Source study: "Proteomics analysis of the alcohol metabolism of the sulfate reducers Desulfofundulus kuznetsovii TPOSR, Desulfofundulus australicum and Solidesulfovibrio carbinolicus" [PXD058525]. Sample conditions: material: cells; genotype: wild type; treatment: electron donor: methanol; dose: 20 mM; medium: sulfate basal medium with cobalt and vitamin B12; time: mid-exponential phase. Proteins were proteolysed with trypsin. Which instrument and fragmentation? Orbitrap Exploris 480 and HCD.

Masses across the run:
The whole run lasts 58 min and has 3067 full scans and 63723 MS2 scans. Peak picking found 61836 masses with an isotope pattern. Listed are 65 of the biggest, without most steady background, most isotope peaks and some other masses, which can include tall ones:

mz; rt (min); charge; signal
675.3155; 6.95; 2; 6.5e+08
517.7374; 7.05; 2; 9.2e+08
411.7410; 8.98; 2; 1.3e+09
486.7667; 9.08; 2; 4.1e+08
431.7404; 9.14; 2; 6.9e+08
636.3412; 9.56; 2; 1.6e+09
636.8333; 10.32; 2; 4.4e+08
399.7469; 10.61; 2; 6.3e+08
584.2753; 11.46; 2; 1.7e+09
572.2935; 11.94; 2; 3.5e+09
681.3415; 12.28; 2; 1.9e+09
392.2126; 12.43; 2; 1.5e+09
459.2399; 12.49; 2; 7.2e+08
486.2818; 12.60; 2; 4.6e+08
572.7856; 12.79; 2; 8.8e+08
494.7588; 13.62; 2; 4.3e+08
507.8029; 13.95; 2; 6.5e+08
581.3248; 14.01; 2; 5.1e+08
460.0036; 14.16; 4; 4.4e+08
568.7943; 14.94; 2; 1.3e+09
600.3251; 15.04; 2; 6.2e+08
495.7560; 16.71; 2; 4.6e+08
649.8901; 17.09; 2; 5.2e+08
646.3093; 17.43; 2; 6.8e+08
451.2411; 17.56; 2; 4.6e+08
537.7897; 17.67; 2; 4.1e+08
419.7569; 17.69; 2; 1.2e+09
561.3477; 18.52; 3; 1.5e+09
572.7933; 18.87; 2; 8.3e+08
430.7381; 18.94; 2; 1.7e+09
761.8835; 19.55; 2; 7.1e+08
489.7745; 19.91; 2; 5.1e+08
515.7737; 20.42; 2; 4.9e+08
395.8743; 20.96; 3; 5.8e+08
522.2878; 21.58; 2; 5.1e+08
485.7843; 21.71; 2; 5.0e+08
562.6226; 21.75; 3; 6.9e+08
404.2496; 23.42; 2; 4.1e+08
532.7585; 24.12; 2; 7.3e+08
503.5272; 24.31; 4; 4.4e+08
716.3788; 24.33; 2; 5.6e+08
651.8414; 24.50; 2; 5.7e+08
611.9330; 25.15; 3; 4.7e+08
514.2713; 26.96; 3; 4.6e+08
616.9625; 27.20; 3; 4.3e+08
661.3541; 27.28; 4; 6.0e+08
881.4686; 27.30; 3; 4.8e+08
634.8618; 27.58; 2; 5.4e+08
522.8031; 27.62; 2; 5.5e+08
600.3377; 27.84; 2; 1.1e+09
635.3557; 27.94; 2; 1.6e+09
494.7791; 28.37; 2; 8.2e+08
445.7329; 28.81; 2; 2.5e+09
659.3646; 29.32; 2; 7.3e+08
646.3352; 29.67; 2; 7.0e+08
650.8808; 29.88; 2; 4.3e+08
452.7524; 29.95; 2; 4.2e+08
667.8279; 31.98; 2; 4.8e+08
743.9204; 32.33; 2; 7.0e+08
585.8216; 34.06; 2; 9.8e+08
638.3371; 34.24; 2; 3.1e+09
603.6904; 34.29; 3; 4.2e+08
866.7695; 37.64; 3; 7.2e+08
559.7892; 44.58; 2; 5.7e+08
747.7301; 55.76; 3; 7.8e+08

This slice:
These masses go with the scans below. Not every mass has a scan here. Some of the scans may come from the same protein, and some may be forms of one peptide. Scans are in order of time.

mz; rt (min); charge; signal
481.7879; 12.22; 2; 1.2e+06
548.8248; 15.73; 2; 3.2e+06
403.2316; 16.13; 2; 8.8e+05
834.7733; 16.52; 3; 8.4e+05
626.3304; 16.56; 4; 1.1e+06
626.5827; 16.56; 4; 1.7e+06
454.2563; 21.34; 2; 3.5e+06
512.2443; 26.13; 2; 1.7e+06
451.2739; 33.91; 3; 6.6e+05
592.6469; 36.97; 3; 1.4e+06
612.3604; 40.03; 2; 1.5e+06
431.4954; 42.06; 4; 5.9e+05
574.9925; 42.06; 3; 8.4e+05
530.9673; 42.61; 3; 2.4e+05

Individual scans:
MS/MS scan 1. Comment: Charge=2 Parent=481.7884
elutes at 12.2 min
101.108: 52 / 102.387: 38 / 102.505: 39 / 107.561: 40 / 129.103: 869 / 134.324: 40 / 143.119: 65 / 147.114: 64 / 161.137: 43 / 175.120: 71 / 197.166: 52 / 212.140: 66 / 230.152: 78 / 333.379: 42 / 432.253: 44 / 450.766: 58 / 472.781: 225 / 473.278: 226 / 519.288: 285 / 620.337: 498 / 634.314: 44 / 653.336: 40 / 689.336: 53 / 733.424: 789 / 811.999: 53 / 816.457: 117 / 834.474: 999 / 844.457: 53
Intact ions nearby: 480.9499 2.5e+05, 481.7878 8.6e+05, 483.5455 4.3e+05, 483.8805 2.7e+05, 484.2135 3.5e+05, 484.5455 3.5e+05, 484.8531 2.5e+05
Assigned peaks: 101.108 (a1); 175.120 (y1); 212.140 (b2-18); 230.152 (b2); 432.253 (y4); 472.781 (prec-18(2+)); 473.278 (prec-17(2+)); 519.288 (y5); 620.337 (y6); 733.424 (y7); 816.457 (y8-18); 834.474 (y8)
Top candidate: KTLTSSLGR [99%]
Protein: Glycosyl transferase (C3Y92_03575, A0A4P6HKG5, Solidesulfovibrio carbinolicus)

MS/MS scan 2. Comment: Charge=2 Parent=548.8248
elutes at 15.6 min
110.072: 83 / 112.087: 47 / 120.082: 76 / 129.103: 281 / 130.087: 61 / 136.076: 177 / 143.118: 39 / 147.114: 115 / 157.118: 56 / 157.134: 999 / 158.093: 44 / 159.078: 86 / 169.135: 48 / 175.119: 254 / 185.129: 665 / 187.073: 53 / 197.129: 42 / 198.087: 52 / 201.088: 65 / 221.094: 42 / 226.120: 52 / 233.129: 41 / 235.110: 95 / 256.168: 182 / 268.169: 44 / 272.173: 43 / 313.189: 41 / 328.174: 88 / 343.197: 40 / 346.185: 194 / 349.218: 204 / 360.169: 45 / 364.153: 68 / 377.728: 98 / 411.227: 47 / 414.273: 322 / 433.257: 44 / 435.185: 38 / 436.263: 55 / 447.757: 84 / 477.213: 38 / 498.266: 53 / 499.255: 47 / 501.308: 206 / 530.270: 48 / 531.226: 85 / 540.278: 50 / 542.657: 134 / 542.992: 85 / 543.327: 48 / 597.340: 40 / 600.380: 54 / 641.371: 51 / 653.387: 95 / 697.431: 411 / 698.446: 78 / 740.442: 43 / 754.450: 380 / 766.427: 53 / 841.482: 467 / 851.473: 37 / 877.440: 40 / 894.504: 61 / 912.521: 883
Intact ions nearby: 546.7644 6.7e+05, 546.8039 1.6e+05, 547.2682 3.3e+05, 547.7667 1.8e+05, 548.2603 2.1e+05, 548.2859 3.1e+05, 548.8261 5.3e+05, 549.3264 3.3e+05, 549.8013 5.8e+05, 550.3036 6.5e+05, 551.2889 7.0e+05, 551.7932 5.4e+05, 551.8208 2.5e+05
Assigned peaks: 129.103 (y1-18); 130.087 (y1-17); 147.114 (y1); 157.134 (a2); 159.078 (int AS); 169.135 (int PV-28); 185.129 (b2); 197.129 (int PV); 256.168 (b3); 268.169 (int PAV); 343.197 (b4); 349.218 (y7(2+)); 377.728 (y8(2+)); 414.273 (y4); 447.757 (y10-18(2+)); 501.308 (y5); 600.380 (y6); 697.431 (y7); 754.450 (y8); 841.482 (y9); 851.473 (b10); 894.504 (y10-18); 912.521 (y10)
Top candidate: AIASGPVSPAVK [99%]
Protein: Glycosyl transferase (C3Y92_03575, A0A4P6HKG5, Solidesulfovibrio carbinolicus)

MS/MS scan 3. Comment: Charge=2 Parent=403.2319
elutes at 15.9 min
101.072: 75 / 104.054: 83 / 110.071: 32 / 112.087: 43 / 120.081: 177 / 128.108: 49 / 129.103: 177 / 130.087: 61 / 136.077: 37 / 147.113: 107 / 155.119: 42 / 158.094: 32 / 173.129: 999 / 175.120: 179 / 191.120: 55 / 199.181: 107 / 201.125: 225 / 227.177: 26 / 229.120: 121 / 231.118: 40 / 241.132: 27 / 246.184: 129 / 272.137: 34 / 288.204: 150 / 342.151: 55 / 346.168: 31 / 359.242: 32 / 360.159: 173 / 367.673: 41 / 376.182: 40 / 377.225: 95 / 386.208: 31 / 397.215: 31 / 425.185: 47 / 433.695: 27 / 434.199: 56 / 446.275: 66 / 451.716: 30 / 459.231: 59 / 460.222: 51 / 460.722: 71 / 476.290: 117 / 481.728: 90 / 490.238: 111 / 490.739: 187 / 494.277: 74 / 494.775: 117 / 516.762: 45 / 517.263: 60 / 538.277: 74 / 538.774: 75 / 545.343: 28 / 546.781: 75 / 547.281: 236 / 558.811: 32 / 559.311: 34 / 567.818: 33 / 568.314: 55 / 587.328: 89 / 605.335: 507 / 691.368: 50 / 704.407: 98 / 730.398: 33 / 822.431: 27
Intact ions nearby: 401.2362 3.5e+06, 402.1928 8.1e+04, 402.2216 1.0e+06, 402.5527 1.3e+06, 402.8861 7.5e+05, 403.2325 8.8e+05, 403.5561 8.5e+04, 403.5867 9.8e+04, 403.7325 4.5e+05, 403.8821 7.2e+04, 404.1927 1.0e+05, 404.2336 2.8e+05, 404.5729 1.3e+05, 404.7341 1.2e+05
Assigned peaks: 104.054 (imm. M); 129.103 (y1-18); 130.087 (y1-17); 147.113 (y1); 173.129 (a2); 201.125 (b2); 229.120 (int VE); 231.118 (int VM); 246.184 (y2); 342.151 (int EVM-18); 360.159 (int EVM); 377.225 (y3); 459.231 (int VEVM); 476.290 (y4); 587.328 (y5-18); 605.335 (y5); 704.407 (y6)
Top candidate: TVEVMVK [99%]
Protein: Small ribosomal subunit protein uS11 (rpsK, A0A1M4Z019, Desulfofundulus australicus)

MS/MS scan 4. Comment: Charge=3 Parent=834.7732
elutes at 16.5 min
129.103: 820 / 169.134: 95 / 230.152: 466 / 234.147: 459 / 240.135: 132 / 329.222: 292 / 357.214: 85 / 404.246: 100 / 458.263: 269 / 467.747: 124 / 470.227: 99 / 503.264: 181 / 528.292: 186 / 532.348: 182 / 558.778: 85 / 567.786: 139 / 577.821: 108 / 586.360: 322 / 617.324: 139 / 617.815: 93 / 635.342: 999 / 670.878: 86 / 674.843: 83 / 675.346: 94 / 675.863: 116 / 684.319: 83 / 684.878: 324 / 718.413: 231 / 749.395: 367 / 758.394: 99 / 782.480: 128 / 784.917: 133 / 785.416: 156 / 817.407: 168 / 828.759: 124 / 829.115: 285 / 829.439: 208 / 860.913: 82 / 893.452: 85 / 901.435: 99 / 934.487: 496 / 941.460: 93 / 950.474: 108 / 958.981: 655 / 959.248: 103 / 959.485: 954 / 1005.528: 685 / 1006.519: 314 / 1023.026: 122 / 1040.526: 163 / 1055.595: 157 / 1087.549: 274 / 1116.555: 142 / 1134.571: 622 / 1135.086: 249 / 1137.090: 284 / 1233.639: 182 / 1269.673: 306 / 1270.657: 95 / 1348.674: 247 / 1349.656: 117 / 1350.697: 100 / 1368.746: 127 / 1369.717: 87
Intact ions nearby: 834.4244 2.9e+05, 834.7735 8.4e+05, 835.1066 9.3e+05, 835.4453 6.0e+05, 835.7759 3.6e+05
Assigned peaks: 129.103 (y1-18); 230.152 (b2); 234.147 (y2); 329.222 (b3); 357.214 (int KVE); 458.263 (b4); 467.747 (y9(2+)); 470.227 (int PVSGE); 503.264 (y10(2+)); 528.292 (b10(2+)); 532.348 (y5); 558.778 (y11-18(2+)); 567.786 (y11(2+)); 577.821 (b11(2+)); 586.360 (b5); 617.324 (y12(2+)); 635.342 (b12(2+)); 674.843 (y13(2+)); 675.346 (y13(2+) 13C); 675.863 (b13-18(2+)); 684.878 (b13(2+)); 718.413 (y7); 749.395 (b14(2+)); 758.394 (y22(3+)); 782.480 (b7); 784.917 (b15(2+)); 785.416 (b15(2+) 13C); 817.407 (y16(2+)); 828.759 (prec-18(3+)); 860.913 (y17(2+)); 934.487 (y9); 950.474 (y19-17(2+)); 958.981 (y19(2+)); 959.485 (y19(2+) 13C); 1005.528 (y10); 1023.026 (y20(2+)); 1087.549 (y21(2+)); 1116.555 (y11-18); 1134.571 (y11); 1135.086 (b22(2+)); 1137.090 (y22(2+)); 1233.639 (y12); 1269.673 (b12); 1348.674 (y13); 1368.746 (b13)
Top candidate: TKVEKPVSGEVDVEATDADKAVSK [99%]
Protein: Uncharacterized protein (C3Y92_09730, A0A4P6HK34, Solidesulfovibrio carbinolicus)

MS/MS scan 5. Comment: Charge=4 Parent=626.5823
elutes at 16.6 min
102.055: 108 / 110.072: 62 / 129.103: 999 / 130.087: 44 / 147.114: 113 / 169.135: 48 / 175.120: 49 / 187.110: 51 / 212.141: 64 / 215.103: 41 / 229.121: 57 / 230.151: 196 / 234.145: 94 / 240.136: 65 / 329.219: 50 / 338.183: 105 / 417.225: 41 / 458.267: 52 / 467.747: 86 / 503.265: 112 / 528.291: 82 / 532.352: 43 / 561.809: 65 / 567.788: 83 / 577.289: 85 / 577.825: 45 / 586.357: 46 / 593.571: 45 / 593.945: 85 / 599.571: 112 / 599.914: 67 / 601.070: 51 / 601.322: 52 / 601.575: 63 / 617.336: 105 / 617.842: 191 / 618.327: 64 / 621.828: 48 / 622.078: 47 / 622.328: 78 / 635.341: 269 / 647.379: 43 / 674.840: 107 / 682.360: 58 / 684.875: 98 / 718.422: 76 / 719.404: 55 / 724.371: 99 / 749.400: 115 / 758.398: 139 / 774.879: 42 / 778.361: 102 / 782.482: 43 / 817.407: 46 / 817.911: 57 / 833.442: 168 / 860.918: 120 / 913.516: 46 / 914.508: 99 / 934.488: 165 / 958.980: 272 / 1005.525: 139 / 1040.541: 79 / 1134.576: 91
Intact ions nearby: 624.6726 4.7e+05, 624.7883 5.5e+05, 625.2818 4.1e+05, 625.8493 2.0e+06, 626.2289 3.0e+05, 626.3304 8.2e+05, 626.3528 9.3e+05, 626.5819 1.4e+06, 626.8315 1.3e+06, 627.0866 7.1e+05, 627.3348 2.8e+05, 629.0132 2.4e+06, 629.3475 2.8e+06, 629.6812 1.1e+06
Assigned peaks: 102.055 (imm. E); 129.103 (y1-18); 130.087 (y1-17); 147.114 (y1); 187.110 (int VS); 212.141 (b2-18); 215.103 (int VD); 229.121 (int VE); 230.151 (b2); 234.145 (y2); 329.219 (b3); 417.225 (y8(2+)); 458.267 (b4); 467.747 (y9(2+)); 503.265 (y10(2+)); 528.291 (b10(2+)); 532.352 (y5); 567.788 (y11(2+)); 577.825 (b11(2+)); 586.357 (b5); 601.070 (y23(4+)); 601.322 (y23(4+) 13C); 601.575 (y23(4+) 13C2); 621.828 (prec-18(4+)); 622.078 (prec-17(4+)); 622.328 (prec-17(4+) 13C); 635.341 (b12(2+)); 647.379 (y6); 674.840 (y13(2+)); 682.360 (y20(3+)); 684.875 (b13(2+)); 718.422 (y7); 724.371 (y14(2+)); 749.400 (b14(2+)); 758.398 (y22(3+)); 782.482 (b7); 817.407 (y16(2+)); 817.911 (y16(2+) 13C); 833.442 (y8); 860.918 (y17(2+)); 934.488 (y9); 958.980 (y19(2+)); 1005.525 (y10); 1134.576 (y11)
Top candidate: TKVEKPVSGEVDVEATDADKAVSK picked at isotope +1 [99%]
Protein: Uncharacterized protein (C3Y92_09730, A0A4P6HK34, Solidesulfovibrio carbinolicus)

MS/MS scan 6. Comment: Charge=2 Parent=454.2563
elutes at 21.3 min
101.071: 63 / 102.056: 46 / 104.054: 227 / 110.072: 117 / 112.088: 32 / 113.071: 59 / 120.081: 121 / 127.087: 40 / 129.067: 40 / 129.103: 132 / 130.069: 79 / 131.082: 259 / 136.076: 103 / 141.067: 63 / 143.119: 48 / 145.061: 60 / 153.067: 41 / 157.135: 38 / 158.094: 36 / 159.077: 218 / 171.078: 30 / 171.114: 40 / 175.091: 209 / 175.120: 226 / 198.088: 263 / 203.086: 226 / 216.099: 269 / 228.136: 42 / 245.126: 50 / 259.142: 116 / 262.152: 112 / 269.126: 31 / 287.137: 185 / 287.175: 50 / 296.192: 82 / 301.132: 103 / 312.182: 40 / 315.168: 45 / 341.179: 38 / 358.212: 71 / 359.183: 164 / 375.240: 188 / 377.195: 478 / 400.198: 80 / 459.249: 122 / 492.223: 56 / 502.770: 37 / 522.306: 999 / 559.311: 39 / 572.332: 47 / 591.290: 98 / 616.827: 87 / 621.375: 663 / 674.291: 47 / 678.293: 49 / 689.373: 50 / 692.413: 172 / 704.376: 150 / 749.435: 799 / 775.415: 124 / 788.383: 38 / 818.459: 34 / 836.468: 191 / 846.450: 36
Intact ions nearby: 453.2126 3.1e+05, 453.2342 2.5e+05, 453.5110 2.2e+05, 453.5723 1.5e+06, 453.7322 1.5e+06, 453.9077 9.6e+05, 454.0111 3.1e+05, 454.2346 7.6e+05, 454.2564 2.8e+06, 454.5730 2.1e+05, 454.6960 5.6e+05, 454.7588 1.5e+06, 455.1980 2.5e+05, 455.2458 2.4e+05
Assigned peaks: 101.071 (int GA-28); 112.088 (imm. R-17); 120.081 (imm. F); 129.067 (int GA); 131.082 (a2); 141.067 (b2-18); 143.119 (int AV-28); 145.061 (int SG); 158.094 (y1-17); 159.077 (b2); 171.114 (int AV); 175.120 (y1); 198.088 (b3-18); 216.099 (b3); 228.136 (int GAV); 245.126 (y2-17); 259.142 (a4); 262.152 (y2); 269.126 (b4-18); 287.137 (b4); 315.168 (int SGAV); 358.212 (y3-17); 375.240 (y3); 522.306 (y4); 621.375 (y5); 692.413 (y6); 749.435 (y7); 818.459 (y8-18); 836.468 (y8)
Top candidate: ASGAVFLSR [99%]
Protein: Glycosyl transferase (C3Y92_03575, A0A4P6HKG5, Solidesulfovibrio carbinolicus)

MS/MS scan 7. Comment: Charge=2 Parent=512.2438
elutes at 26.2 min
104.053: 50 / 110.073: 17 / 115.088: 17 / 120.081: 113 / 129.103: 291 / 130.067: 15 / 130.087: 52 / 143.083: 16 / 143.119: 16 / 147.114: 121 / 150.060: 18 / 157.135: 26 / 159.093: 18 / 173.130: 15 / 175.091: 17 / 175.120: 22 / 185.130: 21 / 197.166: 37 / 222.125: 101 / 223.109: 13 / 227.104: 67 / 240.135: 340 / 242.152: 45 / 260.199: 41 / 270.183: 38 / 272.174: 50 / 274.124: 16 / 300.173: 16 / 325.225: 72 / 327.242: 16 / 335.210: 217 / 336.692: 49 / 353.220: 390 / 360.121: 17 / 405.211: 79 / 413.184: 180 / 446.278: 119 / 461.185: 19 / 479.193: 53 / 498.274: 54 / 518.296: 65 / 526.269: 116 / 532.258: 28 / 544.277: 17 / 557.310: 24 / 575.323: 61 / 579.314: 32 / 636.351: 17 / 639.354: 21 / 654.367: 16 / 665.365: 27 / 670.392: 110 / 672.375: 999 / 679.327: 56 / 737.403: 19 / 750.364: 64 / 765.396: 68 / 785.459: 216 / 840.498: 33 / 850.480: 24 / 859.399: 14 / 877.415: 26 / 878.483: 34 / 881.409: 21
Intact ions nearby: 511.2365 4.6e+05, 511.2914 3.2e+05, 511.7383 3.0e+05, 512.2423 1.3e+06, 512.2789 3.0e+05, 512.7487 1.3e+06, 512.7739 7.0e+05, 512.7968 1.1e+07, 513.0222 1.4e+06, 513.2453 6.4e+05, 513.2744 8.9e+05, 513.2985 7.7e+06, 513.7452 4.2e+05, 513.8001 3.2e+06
Assigned peaks: 104.053 (imm. M); 115.088 (a2); 120.081 (imm. F); 143.083 (b2); 175.120 (y1); 272.174 (y2); 274.124 (b3); 532.258 (y4); 679.327 (y5); 750.364 (y6); 881.409 (y7)
Top candidate: AAMAFMEPR [90%]
Protein: IclR family transcriptional regulator (C3Y92_17505, A0A4V0YR86, Solidesulfovibrio carbinolicus)

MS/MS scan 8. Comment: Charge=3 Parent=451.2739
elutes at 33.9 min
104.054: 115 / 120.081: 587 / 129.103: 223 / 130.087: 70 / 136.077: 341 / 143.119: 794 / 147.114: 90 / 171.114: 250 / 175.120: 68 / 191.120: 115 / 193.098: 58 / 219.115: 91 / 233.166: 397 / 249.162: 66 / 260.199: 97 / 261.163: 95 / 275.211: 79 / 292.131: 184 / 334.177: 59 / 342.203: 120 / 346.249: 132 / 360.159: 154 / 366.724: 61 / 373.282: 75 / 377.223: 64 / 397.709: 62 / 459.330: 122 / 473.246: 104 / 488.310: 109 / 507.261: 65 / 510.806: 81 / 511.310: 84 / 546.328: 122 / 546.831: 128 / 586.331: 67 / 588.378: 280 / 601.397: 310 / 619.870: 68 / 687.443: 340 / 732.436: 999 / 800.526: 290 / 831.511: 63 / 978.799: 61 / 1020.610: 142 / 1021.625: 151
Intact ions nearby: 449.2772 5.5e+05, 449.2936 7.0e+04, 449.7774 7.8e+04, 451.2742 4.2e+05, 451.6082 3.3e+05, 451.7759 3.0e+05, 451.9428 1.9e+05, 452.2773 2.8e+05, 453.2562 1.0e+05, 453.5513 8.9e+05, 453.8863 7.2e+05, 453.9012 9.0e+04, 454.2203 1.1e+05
Assigned peaks: 120.081 (imm. F); 129.103 (y1-18); 130.087 (y1-17); 136.077 (imm. Y); 147.114 (y1); 191.120 (int FA-28); 219.115 (int FA); 233.166 (a2); 261.163 (b2); 275.211 (y2); 292.131 (int AGY); 334.177 (int GYL); 342.203 (int LVE); 346.249 (y3); 459.330 (y4); 510.806 (y9(2+)); 511.310 (y9(2+) 13C); 546.328 (y10(2+)); 546.831 (y10(2+) 13C); 588.378 (y5); 619.870 (y11(2+)); 687.443 (y6); 800.526 (y7); 1020.610 (y9)
Top candidate: LFAGYLVELAKK [99%]
Protein: IclR family transcriptional regulator (C3Y92_17505, A0A4V0YR86, Solidesulfovibrio carbinolicus)

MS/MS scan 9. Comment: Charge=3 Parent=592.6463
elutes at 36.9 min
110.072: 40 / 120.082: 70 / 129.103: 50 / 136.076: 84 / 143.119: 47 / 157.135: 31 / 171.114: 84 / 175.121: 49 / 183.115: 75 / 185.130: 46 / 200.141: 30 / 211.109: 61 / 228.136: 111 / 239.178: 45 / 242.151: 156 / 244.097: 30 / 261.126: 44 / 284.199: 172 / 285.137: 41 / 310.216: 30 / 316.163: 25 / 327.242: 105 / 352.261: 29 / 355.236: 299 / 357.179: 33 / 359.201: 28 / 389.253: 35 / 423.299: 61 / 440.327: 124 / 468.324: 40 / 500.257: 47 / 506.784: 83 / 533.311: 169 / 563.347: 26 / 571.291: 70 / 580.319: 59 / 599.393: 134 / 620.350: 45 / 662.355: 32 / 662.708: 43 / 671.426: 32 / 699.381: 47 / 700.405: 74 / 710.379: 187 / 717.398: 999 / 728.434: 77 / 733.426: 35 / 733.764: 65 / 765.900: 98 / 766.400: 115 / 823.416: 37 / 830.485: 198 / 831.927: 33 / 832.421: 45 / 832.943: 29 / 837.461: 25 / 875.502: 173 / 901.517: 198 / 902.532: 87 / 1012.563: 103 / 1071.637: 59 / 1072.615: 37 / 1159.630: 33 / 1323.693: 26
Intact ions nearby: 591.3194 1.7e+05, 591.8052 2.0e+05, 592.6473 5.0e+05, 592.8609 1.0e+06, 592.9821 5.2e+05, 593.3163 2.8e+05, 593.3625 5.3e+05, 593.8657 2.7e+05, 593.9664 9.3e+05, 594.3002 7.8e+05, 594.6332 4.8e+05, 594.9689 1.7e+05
Assigned peaks: 110.072 (imm. H); 120.082 (imm. F); 136.076 (imm. Y); 175.121 (y1); 200.141 (a2); 211.109 (b2-17); 228.136 (b2); 357.179 (b3); 389.253 (y3); 506.784 (y8(2+)); 580.319 (y9(2+)); 599.393 (y5); 710.379 (y11(2+)); 728.434 (y6); 765.900 (y12-18(2+)); 766.400 (y12-18(2+) 13C); 823.416 (y13-17(2+)); 831.927 (y13(2+)); 832.421 (y13(2+) 13C); 875.502 (y7); 1012.563 (y8); 1159.630 (y9)
Top candidate: LNEPYFHFEPLTIR [99%]
Protein: Uncharacterized protein (C3Y92_09730, A0A4P6HK34, Solidesulfovibrio carbinolicus)
Probably mixed in: LGLALPSPFAAK, charge 2, m/z 592.86; its peaks: 171.114 (b2); 284.199 (b3); 355.236 (b4); 468.324 (b5); 533.311 (y5); 717.398 (y7); 830.485 (y8); 901.517 (y9)

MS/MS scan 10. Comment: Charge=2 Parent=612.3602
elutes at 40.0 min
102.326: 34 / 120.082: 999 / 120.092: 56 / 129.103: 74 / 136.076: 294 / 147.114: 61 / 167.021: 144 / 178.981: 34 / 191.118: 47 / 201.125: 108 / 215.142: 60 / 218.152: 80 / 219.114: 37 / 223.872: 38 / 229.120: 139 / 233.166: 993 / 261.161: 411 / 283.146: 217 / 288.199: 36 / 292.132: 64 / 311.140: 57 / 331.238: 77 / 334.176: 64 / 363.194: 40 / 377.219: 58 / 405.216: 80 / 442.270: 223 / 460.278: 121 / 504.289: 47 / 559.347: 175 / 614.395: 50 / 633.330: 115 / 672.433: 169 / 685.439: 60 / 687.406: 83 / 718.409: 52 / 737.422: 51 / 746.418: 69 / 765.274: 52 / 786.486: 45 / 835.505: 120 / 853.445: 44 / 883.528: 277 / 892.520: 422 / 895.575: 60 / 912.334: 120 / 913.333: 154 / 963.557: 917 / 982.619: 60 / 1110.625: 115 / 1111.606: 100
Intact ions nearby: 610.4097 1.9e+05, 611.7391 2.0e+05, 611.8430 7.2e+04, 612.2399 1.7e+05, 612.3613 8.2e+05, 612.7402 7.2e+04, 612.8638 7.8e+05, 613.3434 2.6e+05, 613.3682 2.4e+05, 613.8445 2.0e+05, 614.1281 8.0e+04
Compared with scan 8, the neutral mass is about 128.09 Da lighter. Shared peaks include scan 8's b2 and y1. Shifted by that mass: scan 8's y3 to 218.152 (y2 here), y4 to 331.238 (y3 here), y5 to 460.278 (y4 here), y6 to 559.347 (y5 here), y7 to 672.433 (y6 here).
Assigned peaks: 120.082 (imm. F); 129.103 (y1-18); 136.076 (imm. Y); 147.114 (y1); 191.118 (int FA-28); 201.125 (y2-17); 218.152 (y2); 219.114 (int FA); 229.120 (int VE); 233.166 (a2); 261.161 (b2); 292.132 (int AGY); 331.238 (y3); 334.176 (int GYL); 405.216 (int AGYL); 442.270 (y4-18); 460.278 (y4); 559.347 (y5); 672.433 (y6); 835.505 (y7); 892.520 (y8); 963.557 (y9); 1110.625 (y10)
Top candidate: LFAGYLVELAK [99%]
Protein: IclR family transcriptional regulator (C3Y92_17505, A0A4V0YR86, Solidesulfovibrio carbinolicus)

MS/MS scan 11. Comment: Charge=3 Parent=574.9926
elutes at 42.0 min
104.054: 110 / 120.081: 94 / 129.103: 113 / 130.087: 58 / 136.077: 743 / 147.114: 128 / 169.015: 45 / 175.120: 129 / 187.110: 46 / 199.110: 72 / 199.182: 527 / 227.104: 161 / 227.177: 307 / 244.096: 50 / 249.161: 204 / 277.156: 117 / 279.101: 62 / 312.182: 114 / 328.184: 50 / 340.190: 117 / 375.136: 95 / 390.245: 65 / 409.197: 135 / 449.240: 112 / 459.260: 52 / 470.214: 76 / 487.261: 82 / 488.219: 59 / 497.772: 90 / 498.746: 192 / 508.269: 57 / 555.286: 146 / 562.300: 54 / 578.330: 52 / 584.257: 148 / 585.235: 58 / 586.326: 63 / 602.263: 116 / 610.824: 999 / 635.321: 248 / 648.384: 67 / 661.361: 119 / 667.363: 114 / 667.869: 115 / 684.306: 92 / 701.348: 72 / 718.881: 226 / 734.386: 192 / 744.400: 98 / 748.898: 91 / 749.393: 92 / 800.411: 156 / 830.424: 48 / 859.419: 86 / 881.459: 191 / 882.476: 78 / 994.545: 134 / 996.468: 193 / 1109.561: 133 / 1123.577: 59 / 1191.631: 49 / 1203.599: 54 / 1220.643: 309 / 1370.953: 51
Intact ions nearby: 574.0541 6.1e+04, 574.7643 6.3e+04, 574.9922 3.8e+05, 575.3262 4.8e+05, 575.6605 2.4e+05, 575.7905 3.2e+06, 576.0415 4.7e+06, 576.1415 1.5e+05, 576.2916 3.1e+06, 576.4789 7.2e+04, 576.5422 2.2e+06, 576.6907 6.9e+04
Assigned peaks: 120.081 (imm. F); 136.077 (imm. Y); 175.120 (y1); 199.110 (int PE-28); 199.182 (a2); 227.104 (int PE); 227.177 (b2); 249.161 (int LY-28); 277.156 (int LY); 312.182 (y2); 340.190 (int LPE); 390.245 (b3); 449.240 (y3); 487.261 (int PELF); 497.772 (y7(2+)); 562.300 (y8(2+)); 586.326 (int PELFV); 610.824 (y9(2+)); 635.321 (y4); 667.363 (y10(2+)); 667.869 (y10(2+) 13C); 734.386 (y5); 748.898 (y11(2+)); 749.393 (y11(2+) 13C); 881.459 (y6); 994.545 (y7); 1123.577 (y8); 1220.643 (y9)
Top candidate: ILYLPELFVWHHR [99%]
Protein: Glycosyl transferase (C3Y92_03575, A0A4P6HKG5, Solidesulfovibrio carbinolicus)
Probably mixed in: QDMLNVYDVLLHDHVVMMK, charge 4, m/z 575.79; its peaks: 147.114 (y1); 244.096 (b2); 375.136 (b3); 409.197 (y3); 488.219 (b4); 508.269 (y4); 602.263 (b5); 859.419 (y7); 1109.561 (y9)

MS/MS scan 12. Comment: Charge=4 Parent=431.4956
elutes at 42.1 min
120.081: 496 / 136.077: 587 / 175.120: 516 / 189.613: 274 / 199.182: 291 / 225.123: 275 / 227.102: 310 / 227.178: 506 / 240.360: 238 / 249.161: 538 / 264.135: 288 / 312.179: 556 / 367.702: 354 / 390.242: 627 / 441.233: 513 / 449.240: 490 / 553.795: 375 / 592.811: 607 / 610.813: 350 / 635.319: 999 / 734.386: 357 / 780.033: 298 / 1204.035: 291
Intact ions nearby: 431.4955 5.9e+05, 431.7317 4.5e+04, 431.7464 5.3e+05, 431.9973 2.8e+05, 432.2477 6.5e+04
The same neutral mass as scan 11, in a different charge state and at about the same time. Shared peaks include that scan's b2, b3, y1, y2, y3, y4 and y5.
Assigned peaks: 120.081 (imm. F); 136.077 (imm. Y); 175.120 (y1); 199.182 (a2); 225.123 (y3(2+)); 227.102 (int PE); 227.178 (b2); 312.179 (y2); 367.702 (y5(2+)); 390.242 (b3); 441.233 (y6(2+)); 449.240 (y3); 635.319 (y4); 734.386 (y5)
Top candidate: ILYLPELFVWHHR [99%]
Protein: Glycosyl transferase (C3Y92_03575, A0A4P6HKG5, Solidesulfovibrio carbinolicus)

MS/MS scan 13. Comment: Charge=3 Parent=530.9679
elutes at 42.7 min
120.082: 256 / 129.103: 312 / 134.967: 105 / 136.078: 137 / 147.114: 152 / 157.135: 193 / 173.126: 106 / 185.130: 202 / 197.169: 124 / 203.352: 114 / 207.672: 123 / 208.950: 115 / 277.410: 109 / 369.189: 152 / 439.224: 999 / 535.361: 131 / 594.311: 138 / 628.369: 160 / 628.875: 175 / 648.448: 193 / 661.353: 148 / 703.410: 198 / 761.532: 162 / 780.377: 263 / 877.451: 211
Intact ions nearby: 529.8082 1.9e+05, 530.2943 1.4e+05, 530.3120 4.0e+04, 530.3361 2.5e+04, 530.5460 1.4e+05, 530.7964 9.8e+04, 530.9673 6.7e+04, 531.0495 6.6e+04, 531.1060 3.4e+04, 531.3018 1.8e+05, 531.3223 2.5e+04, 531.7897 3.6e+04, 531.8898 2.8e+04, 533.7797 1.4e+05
Assigned peaks: no assignments
Top candidate: unidentified

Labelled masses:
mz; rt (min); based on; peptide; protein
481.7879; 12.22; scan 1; KTLTSSLGR; Glycosyl transferase (A0A4P6HKG5)
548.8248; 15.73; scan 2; AIASGPVSPAVK; Glycosyl transferase (A0A4P6HKG5)
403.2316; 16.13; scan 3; TVEVMVK; rpsK
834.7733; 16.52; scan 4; TKVEKPVSGEVDVEATDADKAVSK; Uncharacterized protein (A0A4P6HK34)
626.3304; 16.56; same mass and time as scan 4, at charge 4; TKVEKPVSGEVDVEATDADKAVSK; Uncharacterized protein (A0A4P6HK34)
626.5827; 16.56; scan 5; TKVEKPVSGEVDVEATDADKAVSK picked at isotope +1; Uncharacterized protein (A0A4P6HK34)
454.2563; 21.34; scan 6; ASGAVFLSR; Glycosyl transferase (A0A4P6HKG5)
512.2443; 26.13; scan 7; AAMAFMEPR; IclR family transcriptional regulator (A0A4V0YR86)
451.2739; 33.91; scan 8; LFAGYLVELAKK; IclR family transcriptional regulator (A0A4V0YR86)
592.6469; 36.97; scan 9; LNEPYFHFEPLTIR; Uncharacterized protein (A0A4P6HK34)
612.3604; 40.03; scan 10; LFAGYLVELAK; IclR family transcriptional regulator (A0A4V0YR86)
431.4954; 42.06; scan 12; ILYLPELFVWHHR; Glycosyl transferase (A0A4P6HKG5)
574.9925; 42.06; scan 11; ILYLPELFVWHHR; Glycosyl transferase (A0A4P6HKG5)
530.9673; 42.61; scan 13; not assigned; -

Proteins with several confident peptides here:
- Scans 1, 2, 6, 11 and 12: 4 peptides of Glycosyl transferase (C3Y92_03575, A0A4P6HKG5, Solidesulfovibrio carbinolicus). These scans cover residues 59-70, 129-137, 199-211 and 334-342 of its 342 residues.
- Scans 4, 5 and 9: 2 peptides of Uncharacterized protein (C3Y92_09730, A0A4P6HK34, Solidesulfovibrio carbinolicus). These scans cover residues 44-57 and 70-93 of its 119 residues.
- Scans 7, 8 and 10: 3 peptides of IclR family transcriptional regulator (C3Y92_17505, A0A4V0YR86, Solidesulfovibrio carbinolicus). These scans cover residues 145-153 and 237-248 of its 255 residues.